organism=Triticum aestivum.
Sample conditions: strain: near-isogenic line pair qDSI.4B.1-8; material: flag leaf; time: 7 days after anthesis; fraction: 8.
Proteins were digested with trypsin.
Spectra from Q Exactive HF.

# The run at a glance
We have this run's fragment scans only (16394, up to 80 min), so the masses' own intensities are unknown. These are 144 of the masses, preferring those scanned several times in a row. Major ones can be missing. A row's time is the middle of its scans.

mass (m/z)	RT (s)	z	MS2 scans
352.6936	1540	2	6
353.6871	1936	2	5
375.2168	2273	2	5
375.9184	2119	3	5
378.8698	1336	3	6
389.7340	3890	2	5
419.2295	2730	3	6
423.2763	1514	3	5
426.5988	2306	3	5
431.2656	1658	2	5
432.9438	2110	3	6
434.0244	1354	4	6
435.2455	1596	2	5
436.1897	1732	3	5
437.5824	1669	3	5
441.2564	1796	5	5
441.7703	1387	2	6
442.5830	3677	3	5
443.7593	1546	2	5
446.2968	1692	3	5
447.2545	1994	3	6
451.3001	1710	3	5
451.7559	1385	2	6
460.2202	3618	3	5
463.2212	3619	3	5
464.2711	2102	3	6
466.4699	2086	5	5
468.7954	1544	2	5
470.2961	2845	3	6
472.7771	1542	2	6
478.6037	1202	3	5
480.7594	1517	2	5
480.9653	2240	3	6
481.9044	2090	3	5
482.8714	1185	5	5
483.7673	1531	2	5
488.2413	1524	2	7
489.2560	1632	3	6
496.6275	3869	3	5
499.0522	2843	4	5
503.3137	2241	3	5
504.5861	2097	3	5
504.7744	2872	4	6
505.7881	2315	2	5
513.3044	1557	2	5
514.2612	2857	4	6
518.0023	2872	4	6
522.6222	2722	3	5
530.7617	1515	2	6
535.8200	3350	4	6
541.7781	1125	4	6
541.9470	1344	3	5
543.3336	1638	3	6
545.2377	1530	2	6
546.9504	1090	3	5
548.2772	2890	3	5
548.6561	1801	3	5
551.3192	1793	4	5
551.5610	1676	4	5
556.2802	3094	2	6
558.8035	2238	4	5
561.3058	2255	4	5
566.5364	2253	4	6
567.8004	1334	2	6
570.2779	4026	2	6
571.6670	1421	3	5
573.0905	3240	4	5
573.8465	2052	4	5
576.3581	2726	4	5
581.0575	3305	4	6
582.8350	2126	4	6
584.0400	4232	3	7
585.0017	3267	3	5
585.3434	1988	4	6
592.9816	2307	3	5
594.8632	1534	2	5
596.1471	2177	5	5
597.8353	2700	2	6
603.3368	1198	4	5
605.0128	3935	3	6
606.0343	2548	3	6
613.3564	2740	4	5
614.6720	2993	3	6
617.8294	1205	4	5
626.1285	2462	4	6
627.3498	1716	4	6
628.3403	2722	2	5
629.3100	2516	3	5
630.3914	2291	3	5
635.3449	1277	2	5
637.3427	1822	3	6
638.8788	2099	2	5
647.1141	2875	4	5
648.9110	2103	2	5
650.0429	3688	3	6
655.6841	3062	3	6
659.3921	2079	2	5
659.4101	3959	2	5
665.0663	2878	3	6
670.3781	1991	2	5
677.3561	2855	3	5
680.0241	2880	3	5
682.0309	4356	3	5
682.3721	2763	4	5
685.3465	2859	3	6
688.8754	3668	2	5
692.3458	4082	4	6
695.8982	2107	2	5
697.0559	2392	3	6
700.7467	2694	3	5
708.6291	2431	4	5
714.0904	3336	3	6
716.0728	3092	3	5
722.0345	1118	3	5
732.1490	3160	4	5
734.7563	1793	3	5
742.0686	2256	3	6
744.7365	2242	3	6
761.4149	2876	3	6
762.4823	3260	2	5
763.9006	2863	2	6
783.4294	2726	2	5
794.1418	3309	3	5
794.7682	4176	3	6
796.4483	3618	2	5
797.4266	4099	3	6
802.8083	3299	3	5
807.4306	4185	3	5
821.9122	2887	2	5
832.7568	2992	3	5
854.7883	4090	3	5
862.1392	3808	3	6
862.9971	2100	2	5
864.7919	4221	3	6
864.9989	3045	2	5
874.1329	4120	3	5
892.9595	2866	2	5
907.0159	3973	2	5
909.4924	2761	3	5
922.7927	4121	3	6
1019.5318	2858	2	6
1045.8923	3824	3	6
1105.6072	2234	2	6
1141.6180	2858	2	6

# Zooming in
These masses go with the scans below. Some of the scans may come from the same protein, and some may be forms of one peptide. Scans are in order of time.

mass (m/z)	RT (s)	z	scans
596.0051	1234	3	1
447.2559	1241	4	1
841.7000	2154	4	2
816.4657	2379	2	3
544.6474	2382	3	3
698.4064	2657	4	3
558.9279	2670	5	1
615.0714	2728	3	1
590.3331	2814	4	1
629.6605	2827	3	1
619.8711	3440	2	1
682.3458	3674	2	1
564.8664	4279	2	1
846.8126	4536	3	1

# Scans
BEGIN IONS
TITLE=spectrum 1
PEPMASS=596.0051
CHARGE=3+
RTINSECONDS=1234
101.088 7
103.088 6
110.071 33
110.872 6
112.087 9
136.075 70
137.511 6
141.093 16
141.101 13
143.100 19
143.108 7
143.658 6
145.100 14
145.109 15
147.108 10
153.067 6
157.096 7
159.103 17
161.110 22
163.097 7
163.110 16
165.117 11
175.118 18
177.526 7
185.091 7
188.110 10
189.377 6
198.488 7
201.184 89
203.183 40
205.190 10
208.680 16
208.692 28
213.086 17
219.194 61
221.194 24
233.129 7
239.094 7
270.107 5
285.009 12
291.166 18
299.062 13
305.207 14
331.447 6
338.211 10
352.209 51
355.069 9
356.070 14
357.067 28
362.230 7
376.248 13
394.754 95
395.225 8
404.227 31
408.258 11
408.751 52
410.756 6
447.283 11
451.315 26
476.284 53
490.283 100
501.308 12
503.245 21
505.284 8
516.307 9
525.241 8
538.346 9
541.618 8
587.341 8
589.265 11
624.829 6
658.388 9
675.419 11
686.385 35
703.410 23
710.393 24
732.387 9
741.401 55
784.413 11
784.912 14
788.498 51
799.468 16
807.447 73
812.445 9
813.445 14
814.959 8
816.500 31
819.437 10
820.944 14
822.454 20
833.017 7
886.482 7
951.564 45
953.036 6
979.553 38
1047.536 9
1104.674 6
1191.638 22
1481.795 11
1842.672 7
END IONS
Peak annotations:
* 451.315 = y1 +K[iTRAQ8plex]
* 538.346 = y2 +S
* 710.393 = y4 +DG
* 807.447 = y5 +P
* 404.227 = y5++
* 362.230 = b1 +[iTRAQ8plex]-G
* 703.410 = b4 +RGQ
* 352.209 = b4++
* 816.500 = b5 +I
* 408.751 = b5++
* 979.553 = b6 +Y
* 490.283 = b6++
* 1191.638 = b8 +PD
* 624.829 = b9++ +G
* 395.225 = y5-H2O++
* 501.308 = b2-NH3
* 686.385 = b4-NH3
* 799.468 = b5-NH3
* 675.419 = a4
* 788.498 = a5
* 951.564 = a6
* 270.107 = PDG internal
* 112.087 = imm. R-NH3
* 136.075 = imm. Y
First choice: [iTRAQ8plex]-GRGQIYPDGSK[iTRAQ8plex]
Match probability: 99%

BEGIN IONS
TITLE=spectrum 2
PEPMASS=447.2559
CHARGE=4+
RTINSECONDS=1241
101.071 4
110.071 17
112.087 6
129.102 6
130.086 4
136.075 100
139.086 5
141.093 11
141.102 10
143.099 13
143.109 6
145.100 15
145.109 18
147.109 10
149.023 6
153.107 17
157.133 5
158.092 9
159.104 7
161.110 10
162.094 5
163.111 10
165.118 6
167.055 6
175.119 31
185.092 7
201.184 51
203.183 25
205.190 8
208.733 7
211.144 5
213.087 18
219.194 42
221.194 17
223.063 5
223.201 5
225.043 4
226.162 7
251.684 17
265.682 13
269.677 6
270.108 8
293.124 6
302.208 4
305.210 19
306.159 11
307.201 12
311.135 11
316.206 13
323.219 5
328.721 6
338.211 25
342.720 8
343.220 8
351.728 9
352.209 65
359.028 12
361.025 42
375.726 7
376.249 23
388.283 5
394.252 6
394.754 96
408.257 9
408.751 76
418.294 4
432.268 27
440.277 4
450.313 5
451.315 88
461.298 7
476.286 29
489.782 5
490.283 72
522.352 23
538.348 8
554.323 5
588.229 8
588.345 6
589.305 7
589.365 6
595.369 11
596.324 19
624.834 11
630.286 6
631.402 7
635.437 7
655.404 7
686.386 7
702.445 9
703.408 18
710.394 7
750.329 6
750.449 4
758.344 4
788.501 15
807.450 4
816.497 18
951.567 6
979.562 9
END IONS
The same neutral mass as scan 1, at another charge and at about the same time. Recurring here: that scan's b5++, b6, b6++, b9++, y1, y2, y4 and y5.
Peak annotations:
* 451.315 = y1 +K[iTRAQ8plex]
* 226.162 = y1++
* 538.348 = y2 +S
* 269.677 = y2++
* 595.369 = y3 +G
* 710.394 = y4 +D
* 807.450 = y5 +P
* 703.408 = b4
* 352.209 = b4++
* 816.497 = b5 +I
* 408.751 = b5++
* 979.562 = b6 +Y
* 490.283 = b6++
* 596.324 = b8++ +PD
* 624.834 = b9++ +G
* 686.386 = b4-NH3
* 788.501 = a5
* 951.567 = a6
* 270.108 = PDG internal
* 101.071 = imm. Q
* 112.087 = imm. R-NH3
* 136.075 = imm. Y
* 305.210 = whole tag
First choice: [iTRAQ8plex]-GRGQIYPDGSK[iTRAQ8plex]
Match probability: 99%

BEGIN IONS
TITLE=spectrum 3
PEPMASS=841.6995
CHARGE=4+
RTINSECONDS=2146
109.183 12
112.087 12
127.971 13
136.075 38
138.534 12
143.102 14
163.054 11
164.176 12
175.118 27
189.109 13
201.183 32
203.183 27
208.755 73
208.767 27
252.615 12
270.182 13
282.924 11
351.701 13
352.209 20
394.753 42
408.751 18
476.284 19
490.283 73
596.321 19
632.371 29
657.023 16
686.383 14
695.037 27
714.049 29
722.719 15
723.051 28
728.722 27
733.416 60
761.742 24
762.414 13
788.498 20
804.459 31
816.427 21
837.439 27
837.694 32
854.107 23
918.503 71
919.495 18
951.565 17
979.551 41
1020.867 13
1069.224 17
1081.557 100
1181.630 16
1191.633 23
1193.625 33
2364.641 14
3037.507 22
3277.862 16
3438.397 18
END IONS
Relative to scan 2, this peptide measures about 1577.77 Da heavier. Shared peaks include that scan's b4++, b5++, b6, b6++ and b8++.
Peak annotations:
* 175.118 = y1 +R
* 632.371 = y6
* 733.416 = y7 +T
* 804.459 = y8 +A
* 918.503 = y9 +N
* 1081.557 = y10 +Y
* 352.209 = b4++
* 408.751 = b5++ +I
* 979.551 = b6 +Y
* 490.283 = b6++
* 1191.633 = b8 +PD
* 596.321 = b8++
* 657.023 = b13+++
* 695.037 = b14+++ +N
* 728.722 = b15+++ +T
* 761.742 = b16+++ +V
* 854.107 = b18+++ +YN
* 686.383 = b4-NH3
* 919.495 = b12-NH3++
* 951.565 = a6
* 837.439 = precursor-NH3++++
* 270.182 = GIV internal
* 112.087 = imm. R-NH3
* 136.075 = imm. Y
* 837.694 = precursor-NH3++++ isotope
First choice: [iTRAQ8plex]-GRGQIYPDGSK[iTRAQ8plex]SNNTVYNATSTGIVR
Match probability: 99%

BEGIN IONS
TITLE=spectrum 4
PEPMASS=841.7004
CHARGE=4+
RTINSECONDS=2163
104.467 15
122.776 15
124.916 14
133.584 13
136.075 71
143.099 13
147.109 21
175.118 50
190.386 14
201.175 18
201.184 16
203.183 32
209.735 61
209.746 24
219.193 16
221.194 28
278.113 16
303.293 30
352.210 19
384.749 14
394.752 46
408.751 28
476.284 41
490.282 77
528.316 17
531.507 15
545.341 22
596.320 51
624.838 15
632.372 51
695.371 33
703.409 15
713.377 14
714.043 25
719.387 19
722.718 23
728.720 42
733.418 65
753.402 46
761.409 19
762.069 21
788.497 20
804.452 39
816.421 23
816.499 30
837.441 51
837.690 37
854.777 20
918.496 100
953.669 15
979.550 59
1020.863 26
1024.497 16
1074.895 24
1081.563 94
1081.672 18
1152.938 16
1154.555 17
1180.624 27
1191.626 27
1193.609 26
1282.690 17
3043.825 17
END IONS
Same precursor as scan 3 and at about the same time. Shared peaks include that scan's b8++, b15+++, y1, y6, y7, y8, y9 and y10.
Peak annotations:
* 175.118 = y1 +R
* 545.341 = y5
* 632.372 = y6 +S
* 733.418 = y7 +T
* 804.452 = y8 +A
* 918.496 = y9 +N
* 1081.563 = y10 +Y
* 1180.624 = y11 +V
* 703.409 = b4
* 352.210 = b4++
* 816.499 = b5 +I
* 408.751 = b5++
* 979.550 = b6 +Y
* 490.282 = b6++
* 1191.626 = b8 +PD
* 596.320 = b8++
* 624.838 = b9++ +G
* 728.720 = b15+++
* 528.316 = y5-NH3
* 788.497 = a5
* 837.441 = precursor-NH3++++
* 278.113 = YN internal
* 136.075 = imm. Y
* 837.690 = precursor-NH3++++ isotope
First choice: [iTRAQ8plex]-GRGQIYPDGSK[iTRAQ8plex]SNNTVYNATSTGIVR
Match probability: 99%

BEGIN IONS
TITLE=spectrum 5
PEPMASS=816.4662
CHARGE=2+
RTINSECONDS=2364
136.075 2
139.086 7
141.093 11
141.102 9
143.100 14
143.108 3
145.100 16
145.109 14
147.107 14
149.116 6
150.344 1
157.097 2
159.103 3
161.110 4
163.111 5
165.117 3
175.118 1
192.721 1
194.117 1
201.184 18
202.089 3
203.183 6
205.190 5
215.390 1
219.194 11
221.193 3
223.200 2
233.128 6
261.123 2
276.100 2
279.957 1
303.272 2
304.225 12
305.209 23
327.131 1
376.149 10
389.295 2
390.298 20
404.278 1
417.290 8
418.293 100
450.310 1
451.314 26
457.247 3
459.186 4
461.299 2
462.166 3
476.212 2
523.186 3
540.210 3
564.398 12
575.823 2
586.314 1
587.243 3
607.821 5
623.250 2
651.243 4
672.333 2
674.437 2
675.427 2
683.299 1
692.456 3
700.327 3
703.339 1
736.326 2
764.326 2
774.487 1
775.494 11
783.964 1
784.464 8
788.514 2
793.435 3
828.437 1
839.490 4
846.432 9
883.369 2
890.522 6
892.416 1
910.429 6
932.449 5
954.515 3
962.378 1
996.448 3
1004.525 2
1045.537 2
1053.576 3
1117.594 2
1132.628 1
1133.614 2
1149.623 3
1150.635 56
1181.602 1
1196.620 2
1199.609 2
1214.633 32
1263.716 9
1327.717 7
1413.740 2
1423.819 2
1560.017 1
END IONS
Peak annotations:
* 451.314 = y1 +K[iTRAQ8plex]
* 564.398 = y2 +L
* 692.456 = y3 +Q
* 839.490 = y4 +M[Oxidation]
* 954.515 = y5 +D
* 1214.633 = y7 +PY
* 607.821 = y7++
* 418.293 = b1 +[iTRAQ8plex]-I
* 793.435 = b4 +PYD
* 1181.602 = b7 +M[Oxidation]QL
* 675.427 = y3-NH3
* 775.494 = y4-CH4SO
* 890.522 = y5-CH4SO
* 1053.576 = y6-CH4SO
* 1150.635 = y7-CH4SO
* 1196.620 = y7-H2O
* 575.823 = y7-CH4SO++
* 1004.525 = b6-CH4SO
* 390.298 = a1
* 784.464 = precursor-CH4SO++
* 376.149 = PYD internal
* 651.243 = PYDM[Oxidation]Q internal
* 764.326 = PYDM[Oxidation]QL internal
* 136.075 = imm. Y
* 305.209 = whole tag
First choice: [iTRAQ8plex]-IPYDM[Oxidation]QLK[iTRAQ8plex]
Match probability: 99%

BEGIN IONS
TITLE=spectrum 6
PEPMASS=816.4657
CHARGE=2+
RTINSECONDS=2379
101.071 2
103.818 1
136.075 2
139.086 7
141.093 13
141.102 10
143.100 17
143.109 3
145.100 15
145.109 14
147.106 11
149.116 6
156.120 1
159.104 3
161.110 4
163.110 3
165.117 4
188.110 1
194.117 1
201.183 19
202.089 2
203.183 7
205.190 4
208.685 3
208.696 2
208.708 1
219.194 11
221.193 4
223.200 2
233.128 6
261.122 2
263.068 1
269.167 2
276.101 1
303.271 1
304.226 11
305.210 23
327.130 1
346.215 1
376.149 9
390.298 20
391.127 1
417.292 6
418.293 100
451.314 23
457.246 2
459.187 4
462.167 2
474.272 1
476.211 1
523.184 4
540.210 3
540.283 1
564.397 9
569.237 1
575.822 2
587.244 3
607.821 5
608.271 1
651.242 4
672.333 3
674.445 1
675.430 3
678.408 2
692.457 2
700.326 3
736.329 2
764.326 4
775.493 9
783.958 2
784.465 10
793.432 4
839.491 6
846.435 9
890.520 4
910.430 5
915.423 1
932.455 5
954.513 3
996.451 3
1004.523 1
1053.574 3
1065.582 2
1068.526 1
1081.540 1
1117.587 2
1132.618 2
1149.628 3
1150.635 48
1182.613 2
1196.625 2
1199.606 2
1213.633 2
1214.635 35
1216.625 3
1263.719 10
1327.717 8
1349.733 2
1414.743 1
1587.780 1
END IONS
The same precursor as scan 5 and at about the same time. Shared peaks include scan 5's b4, y1, y2, y3, y4, y5, y7 and y7++.
Peak annotations:
* 451.314 = y1 +K[iTRAQ8plex]
* 564.397 = y2 +L
* 692.457 = y3 +Q
* 839.491 = y4 +M[Oxidation]
* 954.513 = y5 +D
* 1117.587 = y6 +Y
* 1214.635 = y7 +P
* 607.821 = y7++
* 418.293 = b1 +[iTRAQ8plex]-I
* 678.408 = b3 +PY
* 793.432 = b4 +D
* 1068.526 = b6 +M[Oxidation]Q
* 674.445 = y3-H2O
* 675.430 = y3-NH3
* 775.493 = y4-CH4SO
* 890.520 = y5-CH4SO
* 1053.574 = y6-CH4SO
* 1150.635 = y7-CH4SO
* 1196.625 = y7-H2O
* 575.822 = y7-CH4SO++
* 1004.523 = b6-CH4SO
* 390.298 = a1
* 784.465 = precursor-CH4SO++
* 376.149 = PYD internal
* 391.127 = DM[Oxidation]Q internal
* 523.184 = PYDM[Oxidation] internal
* 651.242 = PYDM[Oxidation]Q internal
* 764.326 = PYDM[Oxidation]QL internal
* 101.071 = imm. Q
* 136.075 = imm. Y
* 305.210 = whole tag
First choice: [iTRAQ8plex]-IPYDM[Oxidation]QLK[iTRAQ8plex]
Match probability: 99%

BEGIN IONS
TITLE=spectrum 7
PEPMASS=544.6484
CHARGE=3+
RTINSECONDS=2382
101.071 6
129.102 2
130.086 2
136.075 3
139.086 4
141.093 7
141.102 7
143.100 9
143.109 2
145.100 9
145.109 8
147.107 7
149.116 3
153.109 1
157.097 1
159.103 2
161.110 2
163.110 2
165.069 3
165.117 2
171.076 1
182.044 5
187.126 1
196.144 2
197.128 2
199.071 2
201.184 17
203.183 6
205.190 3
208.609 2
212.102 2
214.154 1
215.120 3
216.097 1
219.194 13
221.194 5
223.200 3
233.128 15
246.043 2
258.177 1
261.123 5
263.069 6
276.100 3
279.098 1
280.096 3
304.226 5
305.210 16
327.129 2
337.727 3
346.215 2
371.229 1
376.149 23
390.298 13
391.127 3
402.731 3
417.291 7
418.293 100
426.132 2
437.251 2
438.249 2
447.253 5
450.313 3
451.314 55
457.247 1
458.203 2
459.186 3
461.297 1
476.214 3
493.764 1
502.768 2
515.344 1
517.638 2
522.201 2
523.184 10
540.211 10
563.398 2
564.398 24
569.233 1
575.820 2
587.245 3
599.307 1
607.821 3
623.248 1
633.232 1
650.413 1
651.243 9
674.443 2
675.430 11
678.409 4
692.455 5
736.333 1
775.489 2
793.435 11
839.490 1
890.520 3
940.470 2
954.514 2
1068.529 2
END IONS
The same neutral mass as scan 5, at another charge and at about the same time. Recurring here: scan 5's b1, b4, y1, y2, y3, y4, y5 and y7++.
Peak annotations:
* 451.314 = y1 +K[iTRAQ8plex]
* 564.398 = y2 +L
* 692.455 = y3 +Q
* 839.490 = y4 +M[Oxidation]
* 954.514 = y5 +D
* 607.821 = y7++ +PY
* 418.293 = b1 +[iTRAQ8plex]-I
* 515.344 = b2 +P
* 678.409 = b3 +Y
* 793.435 = b4 +D
* 940.470 = b5 +M[Oxidation]
* 1068.529 = b6 +Q
* 674.443 = y3-H2O
* 675.430 = y3-NH3
* 775.489 = y4-CH4SO
* 890.520 = y5-CH4SO
* 575.820 = y7-CH4SO++
* 599.307 = y7-NH3++
* 390.298 = a1
* 650.413 = a3
* 233.128 = PY-CO internal
* 261.123 = PY internal
* 263.069 = DM[Oxidation] internal
* 276.100 = M[Oxidation]Q internal
* 279.098 = YD internal
* 376.149 = PYD internal
* 391.127 = DM[Oxidation]Q internal
* 426.132 = YDM[Oxidation] internal
* 523.184 = PYDM[Oxidation] internal
* 651.243 = PYDM[Oxidation]Q internal
* 101.071 = imm. Q
* 136.075 = imm. Y
* 305.210 = whole tag
First choice: [iTRAQ8plex]-IPYDM[Oxidation]QLK[iTRAQ8plex]
Match probability: 99%

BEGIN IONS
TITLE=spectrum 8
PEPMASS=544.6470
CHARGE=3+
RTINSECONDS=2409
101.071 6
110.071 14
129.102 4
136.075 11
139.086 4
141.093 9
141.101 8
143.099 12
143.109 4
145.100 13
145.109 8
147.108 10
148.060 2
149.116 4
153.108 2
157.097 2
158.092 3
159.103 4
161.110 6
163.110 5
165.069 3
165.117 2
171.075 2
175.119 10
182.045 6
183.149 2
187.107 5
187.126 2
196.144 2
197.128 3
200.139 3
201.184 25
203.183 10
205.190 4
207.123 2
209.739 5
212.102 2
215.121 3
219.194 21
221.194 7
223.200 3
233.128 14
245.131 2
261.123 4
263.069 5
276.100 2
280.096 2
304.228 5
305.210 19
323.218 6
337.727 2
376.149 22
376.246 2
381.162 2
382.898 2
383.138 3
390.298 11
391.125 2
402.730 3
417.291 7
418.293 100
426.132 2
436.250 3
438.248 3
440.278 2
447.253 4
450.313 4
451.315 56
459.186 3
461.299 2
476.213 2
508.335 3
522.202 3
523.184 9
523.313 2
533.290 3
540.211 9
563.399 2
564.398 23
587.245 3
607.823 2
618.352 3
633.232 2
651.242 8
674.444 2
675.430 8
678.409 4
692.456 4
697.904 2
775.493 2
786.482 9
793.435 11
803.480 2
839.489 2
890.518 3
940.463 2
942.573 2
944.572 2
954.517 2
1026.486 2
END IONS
Same neutral mass as scan 5, at another charge. Shared peaks include that scan's b1, b4, y1, y2, y3, y4, y5 and y7++.
Peak annotations:
* 451.315 = y1 +K[iTRAQ8plex]
* 564.398 = y2 +L
* 692.456 = y3 +Q
* 839.489 = y4 +M[Oxidation]
* 954.517 = y5 +D
* 607.823 = y7++ +PY
* 418.293 = b1 +[iTRAQ8plex]-I
* 678.409 = b3 +PY
* 793.435 = b4 +D
* 940.463 = b5 +M[Oxidation]
* 674.444 = y3-H2O
* 675.430 = y3-NH3
* 775.493 = y4-CH4SO
* 890.518 = y5-CH4SO
* 390.298 = a1
* 523.313 = precursor-CH4SO+++
* 376.149 = PYD internal
* 391.125 = DM[Oxidation]Q internal
* 426.132 = YDM[Oxidation] internal
* 523.184 = PYDM[Oxidation] internal
* 651.242 = PYDM[Oxidation]Q internal
* 101.071 = imm. Q
* 136.075 = imm. Y
* 305.210 = whole tag
First choice: [iTRAQ8plex]-IPYDM[Oxidation]QLK[iTRAQ8plex]
Match probability: 99%

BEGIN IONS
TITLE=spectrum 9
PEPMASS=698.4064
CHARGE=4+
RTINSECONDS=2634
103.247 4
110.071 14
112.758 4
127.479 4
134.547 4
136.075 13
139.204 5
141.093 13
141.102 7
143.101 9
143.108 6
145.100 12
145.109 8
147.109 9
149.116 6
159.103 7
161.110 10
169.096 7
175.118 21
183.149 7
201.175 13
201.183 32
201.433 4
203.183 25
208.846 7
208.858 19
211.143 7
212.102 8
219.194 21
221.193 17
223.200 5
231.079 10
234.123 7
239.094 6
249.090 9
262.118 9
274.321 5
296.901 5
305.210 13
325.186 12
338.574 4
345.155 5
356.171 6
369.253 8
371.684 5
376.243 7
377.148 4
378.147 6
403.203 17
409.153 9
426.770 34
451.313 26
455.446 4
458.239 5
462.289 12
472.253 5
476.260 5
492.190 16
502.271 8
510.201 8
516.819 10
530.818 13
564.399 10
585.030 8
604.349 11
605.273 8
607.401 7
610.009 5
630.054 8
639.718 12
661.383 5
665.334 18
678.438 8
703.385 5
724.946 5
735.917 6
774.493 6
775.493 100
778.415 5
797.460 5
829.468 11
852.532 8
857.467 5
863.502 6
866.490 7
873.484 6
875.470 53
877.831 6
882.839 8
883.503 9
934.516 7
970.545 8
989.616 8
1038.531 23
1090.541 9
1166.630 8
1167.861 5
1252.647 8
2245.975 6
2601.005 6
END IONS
Peak annotations:
* 175.118 = y1 +R
* 403.203 = y4 +GGN
* 502.271 = y5 +V
* 665.334 = y6 +Y
* 778.415 = y7 +I
* 875.470 = y8 +P
* 1038.531 = y9 +Y
* 735.917 = y10++ +K[iTRAQ8plex]
* 934.516 = y13++ +HFL
* 369.253 = b1++ +[iTRAQ8plex]-K[iTRAQ8plex]
* 852.532 = b2 +D
* 426.770 = b2++
* 462.289 = b3++ +A
* 530.818 = b4++ +H
* 604.349 = b5++ +F
* 585.030 = b7+++ +LK[iTRAQ8plex]
* 857.467 = y12-NH3++
* 356.171 = AHF internal
* 110.071 = imm. H
* 136.075 = imm. Y
* 305.210 = whole tag
First choice: [iTRAQ8plex]-K[iTRAQ8plex]DAHFLK[iTRAQ8plex]YPIYVGGNR
Match probability: 99%

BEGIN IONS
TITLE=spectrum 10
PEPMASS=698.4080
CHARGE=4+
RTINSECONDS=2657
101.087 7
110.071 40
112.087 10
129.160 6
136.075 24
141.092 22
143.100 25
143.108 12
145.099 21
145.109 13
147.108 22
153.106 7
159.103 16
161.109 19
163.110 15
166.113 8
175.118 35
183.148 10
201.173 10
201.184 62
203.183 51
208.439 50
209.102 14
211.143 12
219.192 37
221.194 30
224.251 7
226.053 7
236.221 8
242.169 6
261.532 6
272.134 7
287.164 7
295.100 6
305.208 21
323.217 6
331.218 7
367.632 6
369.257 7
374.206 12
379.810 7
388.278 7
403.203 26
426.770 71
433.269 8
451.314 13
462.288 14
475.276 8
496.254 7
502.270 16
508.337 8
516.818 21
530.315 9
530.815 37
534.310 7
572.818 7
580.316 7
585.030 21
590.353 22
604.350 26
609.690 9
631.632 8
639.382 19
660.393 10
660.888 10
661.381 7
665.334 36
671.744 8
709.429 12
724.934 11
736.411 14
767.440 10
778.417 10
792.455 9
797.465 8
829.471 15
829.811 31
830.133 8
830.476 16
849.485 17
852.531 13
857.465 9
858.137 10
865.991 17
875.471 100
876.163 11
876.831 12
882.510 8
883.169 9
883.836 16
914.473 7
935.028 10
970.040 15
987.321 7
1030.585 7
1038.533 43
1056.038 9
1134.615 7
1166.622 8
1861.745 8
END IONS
The same precursor as scan 9 and at about the same time. Shared peaks include scan 9's b7+++, y1, y4, y5, y6, y7, y8 and y9.
Peak annotations:
* 175.118 = y1 +R
* 403.203 = y4 +GGN
* 502.270 = y5 +V
* 665.334 = y6 +Y
* 778.417 = y7 +I
* 875.471 = y8 +P
* 1038.533 = y9 +Y
* 792.455 = y11++ +LK[iTRAQ8plex]
* 865.991 = y12++ +F
* 970.040 = y14++ +AH
* 369.257 = b1++ +[iTRAQ8plex]-K[iTRAQ8plex]
* 852.531 = b2 +D
* 426.770 = b2++
* 462.288 = b3++ +A
* 530.815 = b4++ +H
* 604.350 = b5++ +F
* 660.888 = b6++ +L
* 585.030 = b7+++ +K[iTRAQ8plex]
* 639.382 = b8+++ +Y
* 671.744 = b9+++ +P
* 709.429 = b10+++ +I
* 272.134 = y2-NH3
* 857.465 = y12-NH3++
* 374.206 = YPI internal
* 110.071 = imm. H
* 112.087 = imm. R-NH3
* 136.075 = imm. Y
* 305.208 = whole tag
First choice: [iTRAQ8plex]-K[iTRAQ8plex]DAHFLK[iTRAQ8plex]YPIYVGGNR
Match probability: 99%

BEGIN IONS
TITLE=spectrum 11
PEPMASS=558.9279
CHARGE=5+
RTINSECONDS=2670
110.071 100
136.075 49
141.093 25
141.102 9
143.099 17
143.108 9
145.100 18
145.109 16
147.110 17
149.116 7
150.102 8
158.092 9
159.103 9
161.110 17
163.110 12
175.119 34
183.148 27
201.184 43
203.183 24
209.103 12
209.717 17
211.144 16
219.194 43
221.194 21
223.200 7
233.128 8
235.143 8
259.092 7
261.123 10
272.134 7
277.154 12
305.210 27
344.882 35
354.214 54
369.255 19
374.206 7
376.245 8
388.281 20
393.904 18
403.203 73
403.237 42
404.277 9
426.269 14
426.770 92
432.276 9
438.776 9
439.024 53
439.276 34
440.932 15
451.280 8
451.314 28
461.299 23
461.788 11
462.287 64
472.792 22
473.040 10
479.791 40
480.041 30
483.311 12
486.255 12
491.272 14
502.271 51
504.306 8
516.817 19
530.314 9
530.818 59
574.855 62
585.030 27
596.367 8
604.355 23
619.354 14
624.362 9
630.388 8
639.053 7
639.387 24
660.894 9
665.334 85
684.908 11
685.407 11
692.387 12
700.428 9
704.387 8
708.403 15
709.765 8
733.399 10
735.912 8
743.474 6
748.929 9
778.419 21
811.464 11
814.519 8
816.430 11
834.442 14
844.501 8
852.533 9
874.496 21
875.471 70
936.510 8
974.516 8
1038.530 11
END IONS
Same neutral mass as scan 10, in a different charge state and at about the same time. Shared peaks include that scan's b8+++, y1, y4, y5, y6, y7, y8 and y9.
Peak annotations:
* 175.119 = y1 +R
* 403.203 = y4 +GGN
* 502.271 = y5 +V
* 665.334 = y6 +Y
* 778.419 = y7 +I
* 875.471 = y8 +P
* 1038.530 = y9 +Y
* 735.912 = y10++ +K[iTRAQ8plex]
* 369.255 = b1++ +[iTRAQ8plex]-K[iTRAQ8plex]
* 852.533 = b2 +D
* 426.770 = b2++
* 462.287 = b3++ +A
* 530.818 = b4++ +H
* 354.214 = b4+++
* 604.355 = b5++ +F
* 403.237 = b5+++
* 660.894 = b6++ +L
* 440.932 = b6+++
* 585.030 = b7+++ +K[iTRAQ8plex]
* 639.387 = b8+++ +Y
* 158.092 = y1-NH3
* 272.134 = y2-NH3
* 183.148 = PI-CO internal
* 209.103 = AH internal
* 211.144 = PI internal
* 233.128 = YP-CO internal
* 261.123 = YP internal
* 277.154 = IY internal
* 374.206 = YPI internal
* 596.367 = K[iTRAQ8plex]Y internal
* 110.071 = imm. H
* 136.075 = imm. Y
* 305.210 = whole tag
First choice: [iTRAQ8plex]-K[iTRAQ8plex]DAHFLK[iTRAQ8plex]YPIYVGGNR
Match probability: 99%

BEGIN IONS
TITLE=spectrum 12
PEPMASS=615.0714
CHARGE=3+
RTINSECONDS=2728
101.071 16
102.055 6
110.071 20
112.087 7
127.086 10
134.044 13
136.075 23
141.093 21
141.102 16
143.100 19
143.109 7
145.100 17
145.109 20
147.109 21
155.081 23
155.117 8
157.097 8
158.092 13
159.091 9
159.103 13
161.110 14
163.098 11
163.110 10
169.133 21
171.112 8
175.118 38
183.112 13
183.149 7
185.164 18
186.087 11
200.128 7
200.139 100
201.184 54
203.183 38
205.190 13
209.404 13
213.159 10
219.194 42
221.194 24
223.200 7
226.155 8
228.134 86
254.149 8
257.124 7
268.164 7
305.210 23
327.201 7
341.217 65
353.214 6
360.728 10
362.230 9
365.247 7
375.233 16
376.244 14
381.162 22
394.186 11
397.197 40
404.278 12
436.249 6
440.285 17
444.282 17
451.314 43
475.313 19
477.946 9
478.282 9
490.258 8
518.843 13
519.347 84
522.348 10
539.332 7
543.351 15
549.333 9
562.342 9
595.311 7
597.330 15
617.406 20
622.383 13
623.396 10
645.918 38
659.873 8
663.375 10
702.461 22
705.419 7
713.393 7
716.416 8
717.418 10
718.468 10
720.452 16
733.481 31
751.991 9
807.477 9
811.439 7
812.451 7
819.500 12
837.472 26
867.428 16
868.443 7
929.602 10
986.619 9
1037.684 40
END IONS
Peak annotations:
* 451.314 = y1 +K[iTRAQ8plex]
* 1037.684 = y4 +PGK[iTRAQ8plex]
* 519.347 = y4++
* 617.406 = y6++ +PV
* 645.918 = y7++ +G
* 702.461 = y8++ +I
* 751.991 = y9++ +V
* 228.134 = b2 +NI
* 341.217 = b3 +L
* 440.285 = b4 +V
* 200.139 = a2
* 254.149 = GPV internal
* 268.164 = IGP internal
* 305.210 = whole tag
First choice: NILVIGPVPGK[iTRAQ8plex]K[iTRAQ8plex]
Match probability: 99%

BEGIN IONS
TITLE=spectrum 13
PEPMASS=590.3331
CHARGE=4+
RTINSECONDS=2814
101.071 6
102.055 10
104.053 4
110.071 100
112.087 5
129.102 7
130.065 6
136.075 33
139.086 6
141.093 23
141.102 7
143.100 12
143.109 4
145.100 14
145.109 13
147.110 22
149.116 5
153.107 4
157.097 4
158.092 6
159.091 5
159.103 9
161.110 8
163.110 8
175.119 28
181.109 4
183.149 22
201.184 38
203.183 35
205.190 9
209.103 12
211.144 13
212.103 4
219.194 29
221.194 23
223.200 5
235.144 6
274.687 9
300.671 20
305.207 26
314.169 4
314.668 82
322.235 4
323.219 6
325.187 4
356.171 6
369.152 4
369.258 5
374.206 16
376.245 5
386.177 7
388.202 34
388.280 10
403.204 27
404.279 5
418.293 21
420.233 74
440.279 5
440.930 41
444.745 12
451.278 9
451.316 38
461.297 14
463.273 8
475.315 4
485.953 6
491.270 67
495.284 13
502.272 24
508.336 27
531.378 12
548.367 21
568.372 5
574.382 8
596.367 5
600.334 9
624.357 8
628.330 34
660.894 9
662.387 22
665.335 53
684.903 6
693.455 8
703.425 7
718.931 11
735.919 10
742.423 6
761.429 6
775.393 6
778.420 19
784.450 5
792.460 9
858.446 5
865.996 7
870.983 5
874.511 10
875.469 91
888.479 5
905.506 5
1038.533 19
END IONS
Against scan 9, the neutral mass is about 432.29 Da lighter. The peaks in common include scan 9's y1, y4, y5, y6, y7, y8, y9 and y10++. Shifted by that mass, divided by the ion's charge: scan 9's b2 to 420.233 (b1 here), b4++ to 314.668 (b3++ here), b5++ to 388.202 (b4++ here), b7+++ to 440.930 (b6+++ here).
Peak annotations:
* 175.119 = y1 +R
* 403.204 = y4 +GGN
* 502.272 = y5 +V
* 665.335 = y6 +Y
* 778.420 = y7 +I
* 875.469 = y8 +P
* 1038.533 = y9 +Y
* 735.919 = y10++ +K[iTRAQ8plex]
* 792.460 = y11++ +L
* 865.996 = y12++ +F
* 420.233 = b1 +[iTRAQ8plex]-D
* 491.270 = b2 +A
* 628.330 = b3 +H
* 314.668 = b3++
* 775.393 = b4 +F
* 388.202 = b4++
* 888.479 = b5 +L
* 444.745 = b5++
* 660.894 = b6++ +K[iTRAQ8plex]
* 440.930 = b6+++
* 742.423 = b7++ +Y
* 495.284 = b7+++
* 158.092 = y1-NH3
* 386.177 = y4-NH3
* 858.446 = y8-NH3
* 463.273 = a2
* 600.334 = a3
* 129.102 = VG-CO internal
* 157.097 = VG internal
* 181.109 = AH-CO internal
* 183.149 = PI-CO internal
* 209.103 = AH internal
* 211.144 = PI internal
* 356.171 = AHF internal
* 374.206 = YPI internal
* 568.372 = K[iTRAQ8plex]Y-CO internal
* 596.367 = K[iTRAQ8plex]Y internal
* 693.455 = FLK[iTRAQ8plex] internal
* 110.071 = imm. H
* 112.087 = imm. R-NH3
* 136.075 = imm. Y
First choice: [iTRAQ8plex]-DAHFLK[iTRAQ8plex]YPIYVGGNR
Match probability: 99%

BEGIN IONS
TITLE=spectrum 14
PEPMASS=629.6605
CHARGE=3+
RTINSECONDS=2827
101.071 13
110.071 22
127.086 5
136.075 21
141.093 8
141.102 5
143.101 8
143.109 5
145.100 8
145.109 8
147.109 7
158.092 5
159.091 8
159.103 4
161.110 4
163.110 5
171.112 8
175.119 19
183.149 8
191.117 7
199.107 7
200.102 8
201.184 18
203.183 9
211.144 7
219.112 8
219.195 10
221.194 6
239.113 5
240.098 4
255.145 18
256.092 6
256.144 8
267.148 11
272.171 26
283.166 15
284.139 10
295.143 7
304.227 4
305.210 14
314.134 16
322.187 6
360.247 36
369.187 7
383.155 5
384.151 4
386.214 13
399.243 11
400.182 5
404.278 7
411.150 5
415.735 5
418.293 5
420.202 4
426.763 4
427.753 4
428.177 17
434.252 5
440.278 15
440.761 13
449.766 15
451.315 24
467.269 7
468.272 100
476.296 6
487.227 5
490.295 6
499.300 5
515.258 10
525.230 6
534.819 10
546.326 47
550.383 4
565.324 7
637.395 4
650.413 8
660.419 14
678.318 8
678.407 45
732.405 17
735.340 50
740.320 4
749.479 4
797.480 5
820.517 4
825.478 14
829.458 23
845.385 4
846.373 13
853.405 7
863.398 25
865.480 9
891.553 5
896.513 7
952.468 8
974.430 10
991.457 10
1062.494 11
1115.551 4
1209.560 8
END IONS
Peak annotations:
* 175.119 = y1 +R
* 272.171 = y2 +P
* 386.214 = y3 +N
* 515.258 = y4 +E
* 678.318 = y5 +Y
* 735.340 = y6 +G
* 863.398 = y7 +Q
* 991.457 = y8 +Q
* 1062.494 = y9 +A
* 1209.560 = y10 +F
* 468.272 = b1 +[iTRAQ8plex]-Y
* 565.324 = b2 +P
* 678.407 = b3 +I
* 825.478 = b4 +F
* 896.513 = b5 +A
* 158.092 = y1-NH3
* 255.145 = y2-NH3
* 369.187 = y3-NH3
* 845.385 = y7-H2O
* 846.373 = y7-NH3
* 974.430 = y8-NH3
* 487.227 = y8-H2O++
* 440.278 = a1
* 650.413 = a3
* 797.480 = a4
* 183.149 = PI-CO internal
* 191.117 = FA-CO internal
* 200.102 = AQ internal
* 211.144 = PI internal
* 219.112 = FA internal
* 101.071 = imm. Q
* 136.075 = imm. Y
* 305.210 = whole tag
First choice: [iTRAQ8plex]-YPIFAQQGYENPR
Match probability: 99%

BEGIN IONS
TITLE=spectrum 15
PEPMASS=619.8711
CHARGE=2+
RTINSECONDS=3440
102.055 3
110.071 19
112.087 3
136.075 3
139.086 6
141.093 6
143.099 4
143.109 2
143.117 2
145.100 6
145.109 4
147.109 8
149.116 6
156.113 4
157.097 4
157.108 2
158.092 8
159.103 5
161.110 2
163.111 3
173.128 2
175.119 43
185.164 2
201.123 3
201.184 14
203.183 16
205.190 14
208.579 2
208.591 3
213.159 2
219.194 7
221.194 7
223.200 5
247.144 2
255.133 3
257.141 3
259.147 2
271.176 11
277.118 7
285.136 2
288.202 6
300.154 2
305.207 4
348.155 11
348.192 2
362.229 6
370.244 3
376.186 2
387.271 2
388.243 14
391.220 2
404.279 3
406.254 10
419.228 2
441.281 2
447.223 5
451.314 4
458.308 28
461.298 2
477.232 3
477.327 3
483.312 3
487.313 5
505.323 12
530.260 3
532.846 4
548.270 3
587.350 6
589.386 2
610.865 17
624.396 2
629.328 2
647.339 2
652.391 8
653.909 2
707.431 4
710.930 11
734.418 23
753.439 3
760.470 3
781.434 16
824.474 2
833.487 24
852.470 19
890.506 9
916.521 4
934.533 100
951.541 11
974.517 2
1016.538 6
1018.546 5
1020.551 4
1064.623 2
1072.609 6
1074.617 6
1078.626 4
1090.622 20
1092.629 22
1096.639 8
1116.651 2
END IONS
Peak annotations:
* 175.119 = y1 +R
* 288.202 = y2 +L
* 387.271 = y3 +V
* 458.308 = y4 +A
* 587.350 = y5 +E
* 734.418 = y6 +F
* 833.487 = y7 +V
* 406.254 = b1 +[iTRAQ8plex]-T
* 505.323 = b2 +V
* 652.391 = b3 +F
* 781.434 = b4 +E
* 852.470 = b5 +A
* 951.541 = b6 +V
* 1064.623 = b7 +L
* 157.108 = y1-H2O
* 158.092 = y1-NH3
* 271.176 = y2-NH3
* 370.244 = y3-NH3
* 441.281 = y4-NH3
* 487.313 = b2-H2O
* 477.327 = a2
* 624.396 = a3
* 753.439 = a4
* 824.474 = a5
* 610.865 = precursor-H2O++
* 300.154 = EAV internal
* 348.155 = FEA internal
* 376.186 = VFE internal
* 447.223 = VFEA internal
* 102.055 = imm. E
* 112.087 = imm. R-NH3
First choice: [iTRAQ8plex]-TVFEAVLR
Match probability: 99%

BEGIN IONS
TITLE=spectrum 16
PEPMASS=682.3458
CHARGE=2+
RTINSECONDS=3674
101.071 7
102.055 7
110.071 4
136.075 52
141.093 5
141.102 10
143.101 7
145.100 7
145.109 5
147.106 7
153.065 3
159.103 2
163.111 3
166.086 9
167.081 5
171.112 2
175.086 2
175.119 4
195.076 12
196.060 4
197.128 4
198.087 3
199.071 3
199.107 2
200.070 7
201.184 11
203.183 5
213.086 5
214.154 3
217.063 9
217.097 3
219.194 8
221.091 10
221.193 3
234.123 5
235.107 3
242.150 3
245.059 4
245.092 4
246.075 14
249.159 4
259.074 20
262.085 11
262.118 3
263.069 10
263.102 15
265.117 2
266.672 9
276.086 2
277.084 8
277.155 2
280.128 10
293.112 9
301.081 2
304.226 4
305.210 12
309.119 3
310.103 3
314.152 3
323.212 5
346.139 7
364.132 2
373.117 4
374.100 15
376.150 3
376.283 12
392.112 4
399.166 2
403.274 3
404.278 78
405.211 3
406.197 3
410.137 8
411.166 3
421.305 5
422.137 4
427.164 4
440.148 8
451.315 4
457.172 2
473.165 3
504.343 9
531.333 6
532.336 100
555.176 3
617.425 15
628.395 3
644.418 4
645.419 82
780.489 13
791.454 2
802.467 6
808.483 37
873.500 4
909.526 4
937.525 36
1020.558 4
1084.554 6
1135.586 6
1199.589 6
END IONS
Peak annotations:
* 166.086 = y1 +F
* 280.128 = y2 +N
* 427.164 = y3 +M[Oxidation]
* 404.278 = b1 +[iTRAQ8plex]-V
* 532.336 = b2 +Q
* 645.419 = b3 +L
* 808.483 = b4 +Y
* 937.525 = b5 +E
* 1084.554 = b6 +M[Oxidation]
* 262.118 = y2-H2O
* 263.102 = y2-NH3
* 410.137 = y3-NH3
* 628.395 = b3-NH3
* 791.454 = b4-NH3
* 1020.558 = b6-CH4SO
* 376.283 = a1
* 504.343 = a2
* 617.425 = a3
* 780.489 = a4
* 909.526 = a5
* 214.154 = QL-CO internal
* 242.150 = QL internal
* 249.159 = LY-CO internal
* 259.074 = EM[Oxidation]-H2O internal
* 262.085 = M[Oxidation]N internal
* 265.117 = YE-CO internal
* 277.084 = EM[Oxidation] internal
* 277.155 = LY internal
* 293.112 = YE internal
* 405.211 = QLY internal
* 406.197 = LYE internal
* 422.137 = YEM[Oxidation]-H2O internal
* 440.148 = YEM[Oxidation] internal
* 101.071 = imm. Q
* 102.055 = imm. E
* 136.075 = imm. Y
* 305.210 = whole tag
First choice: [iTRAQ8plex]-VQLYEM[Oxidation]NF
Match probability: 99%

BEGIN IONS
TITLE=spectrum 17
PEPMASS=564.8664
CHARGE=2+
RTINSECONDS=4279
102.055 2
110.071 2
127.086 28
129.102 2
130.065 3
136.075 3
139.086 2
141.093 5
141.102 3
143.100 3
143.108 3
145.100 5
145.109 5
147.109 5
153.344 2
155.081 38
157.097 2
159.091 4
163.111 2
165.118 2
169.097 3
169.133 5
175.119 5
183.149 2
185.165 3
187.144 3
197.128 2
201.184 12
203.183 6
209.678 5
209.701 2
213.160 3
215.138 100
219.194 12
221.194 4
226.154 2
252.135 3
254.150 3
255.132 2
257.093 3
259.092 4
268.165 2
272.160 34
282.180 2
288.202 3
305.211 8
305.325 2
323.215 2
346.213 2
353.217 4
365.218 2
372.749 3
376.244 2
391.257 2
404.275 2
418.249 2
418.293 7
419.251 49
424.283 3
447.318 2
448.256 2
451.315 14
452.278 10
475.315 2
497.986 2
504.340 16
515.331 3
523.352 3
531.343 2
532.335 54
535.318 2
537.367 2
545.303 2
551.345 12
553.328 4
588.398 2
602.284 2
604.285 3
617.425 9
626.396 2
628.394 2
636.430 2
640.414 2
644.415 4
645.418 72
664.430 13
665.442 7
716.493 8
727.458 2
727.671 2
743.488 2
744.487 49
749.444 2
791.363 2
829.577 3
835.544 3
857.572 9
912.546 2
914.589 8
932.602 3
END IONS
Peak annotations:
* 215.138 = y2 +PV
* 272.160 = y3 +G
* 419.251 = b1 +[iTRAQ8plex]-N
* 532.335 = b2 +I
* 645.418 = b3 +L
* 744.487 = b4 +V
* 857.572 = b5 +I
* 914.589 = b6 +G
* 197.128 = y2-H2O
* 254.150 = y3-H2O
* 628.394 = b3-NH3
* 727.458 = b4-NH3
* 391.257 = a1
* 504.340 = a2
* 617.425 = a3
* 716.493 = a4
* 829.577 = a5
* 127.086 = GP-CO internal
* 155.081 = GP internal
* 185.165 = LV-CO internal
* 213.160 = LV internal
* 268.165 = IGP internal
* 305.211 = whole tag
First choice: [iTRAQ8plex]-NILVIGPV
Match probability: 98%

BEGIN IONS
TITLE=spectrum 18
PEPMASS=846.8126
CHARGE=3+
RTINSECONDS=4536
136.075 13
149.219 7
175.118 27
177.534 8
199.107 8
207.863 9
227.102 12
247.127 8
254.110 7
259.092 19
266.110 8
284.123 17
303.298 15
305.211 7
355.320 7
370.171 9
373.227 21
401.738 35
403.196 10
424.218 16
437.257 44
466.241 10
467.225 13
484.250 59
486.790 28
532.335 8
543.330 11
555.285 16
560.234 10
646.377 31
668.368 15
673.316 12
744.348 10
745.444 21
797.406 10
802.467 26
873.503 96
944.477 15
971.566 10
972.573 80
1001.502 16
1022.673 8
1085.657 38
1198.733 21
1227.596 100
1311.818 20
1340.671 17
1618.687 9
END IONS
Peak annotations:
* 175.118 = y1 +R
* 484.250 = y4 +PPD
* 555.285 = y5 +A
* 668.368 = y6 +L
* 797.406 = y7 +E
* 944.477 = y8 +F
* 1001.502 = y9 +G
* 1227.596 = y11 +PE
* 1340.671 = y12 +L
* 532.335 = b3 +[iTRAQ8plex]-GGL
* 646.377 = b4 +N
* 745.444 = b5 +V
* 802.467 = b6 +G
* 873.503 = b7 +A
* 972.573 = b8 +V
* 1085.657 = b9 +L
* 1198.733 = b10 +I
* 1311.818 = b11 +L
* 370.171 = y3-NH3
* 466.241 = y4-H2O
* 467.225 = y4-NH3
* 199.107 = PE-CO internal
* 227.102 = PE internal
* 266.110 = PEG-H2O internal
* 284.123 = PEG internal
* 560.234 = PEGFE internal
* 673.316 = PEGFEL internal
* 305.211 = whole tag
First choice: [iTRAQ8plex]-GGLNVGAVLILPEGFELAPPDR
Match probability: 99%

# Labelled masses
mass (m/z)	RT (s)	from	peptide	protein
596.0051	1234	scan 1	[iTRAQ8plex]-GRGQIYPDGSK[iTRAQ8plex]	petA
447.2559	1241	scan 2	[iTRAQ8plex]-GRGQIYPDGSK[iTRAQ8plex]	petA
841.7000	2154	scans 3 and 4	[iTRAQ8plex]-GRGQIYPDGSK[iTRAQ8plex]SNNTVYNATSTGIVR	petA
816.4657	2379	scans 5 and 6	[iTRAQ8plex]-IPYDM[Oxidation]QLK[iTRAQ8plex]	petA
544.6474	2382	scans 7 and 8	[iTRAQ8plex]-IPYDM[Oxidation]QLK[iTRAQ8plex]	petA
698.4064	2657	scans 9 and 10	[iTRAQ8plex]-K[iTRAQ8plex]DAHFLK[iTRAQ8plex]YPIYVGGNR	petA
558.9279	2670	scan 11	[iTRAQ8plex]-K[iTRAQ8plex]DAHFLK[iTRAQ8plex]YPIYVGGNR	petA
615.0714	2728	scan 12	NILVIGPVPGK[iTRAQ8plex]K[iTRAQ8plex]	petA
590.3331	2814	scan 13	[iTRAQ8plex]-DAHFLK[iTRAQ8plex]YPIYVGGNR	petA
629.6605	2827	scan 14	[iTRAQ8plex]-YPIFAQQGYENPR	petA
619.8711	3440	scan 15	[iTRAQ8plex]-TVFEAVLR	petA
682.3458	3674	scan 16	[iTRAQ8plex]-VQLYEM[Oxidation]NF	petA
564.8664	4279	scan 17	[iTRAQ8plex]-NILVIGPV	petA
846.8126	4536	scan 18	[iTRAQ8plex]-GGLNVGAVLILPEGFELAPPDR	petA

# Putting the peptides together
- Scans 1, 2, 3, 4, 5, 6, 7, 8, 9, 10, 11, 12, 13, 14, 15, 16, 17 and 18: 11 peptides of Cytochrome f (petA, P05151). These scans cover residues 36-48, 78-93, 102-123, 146-157, 174-215 and 313-320 of its 320 residues.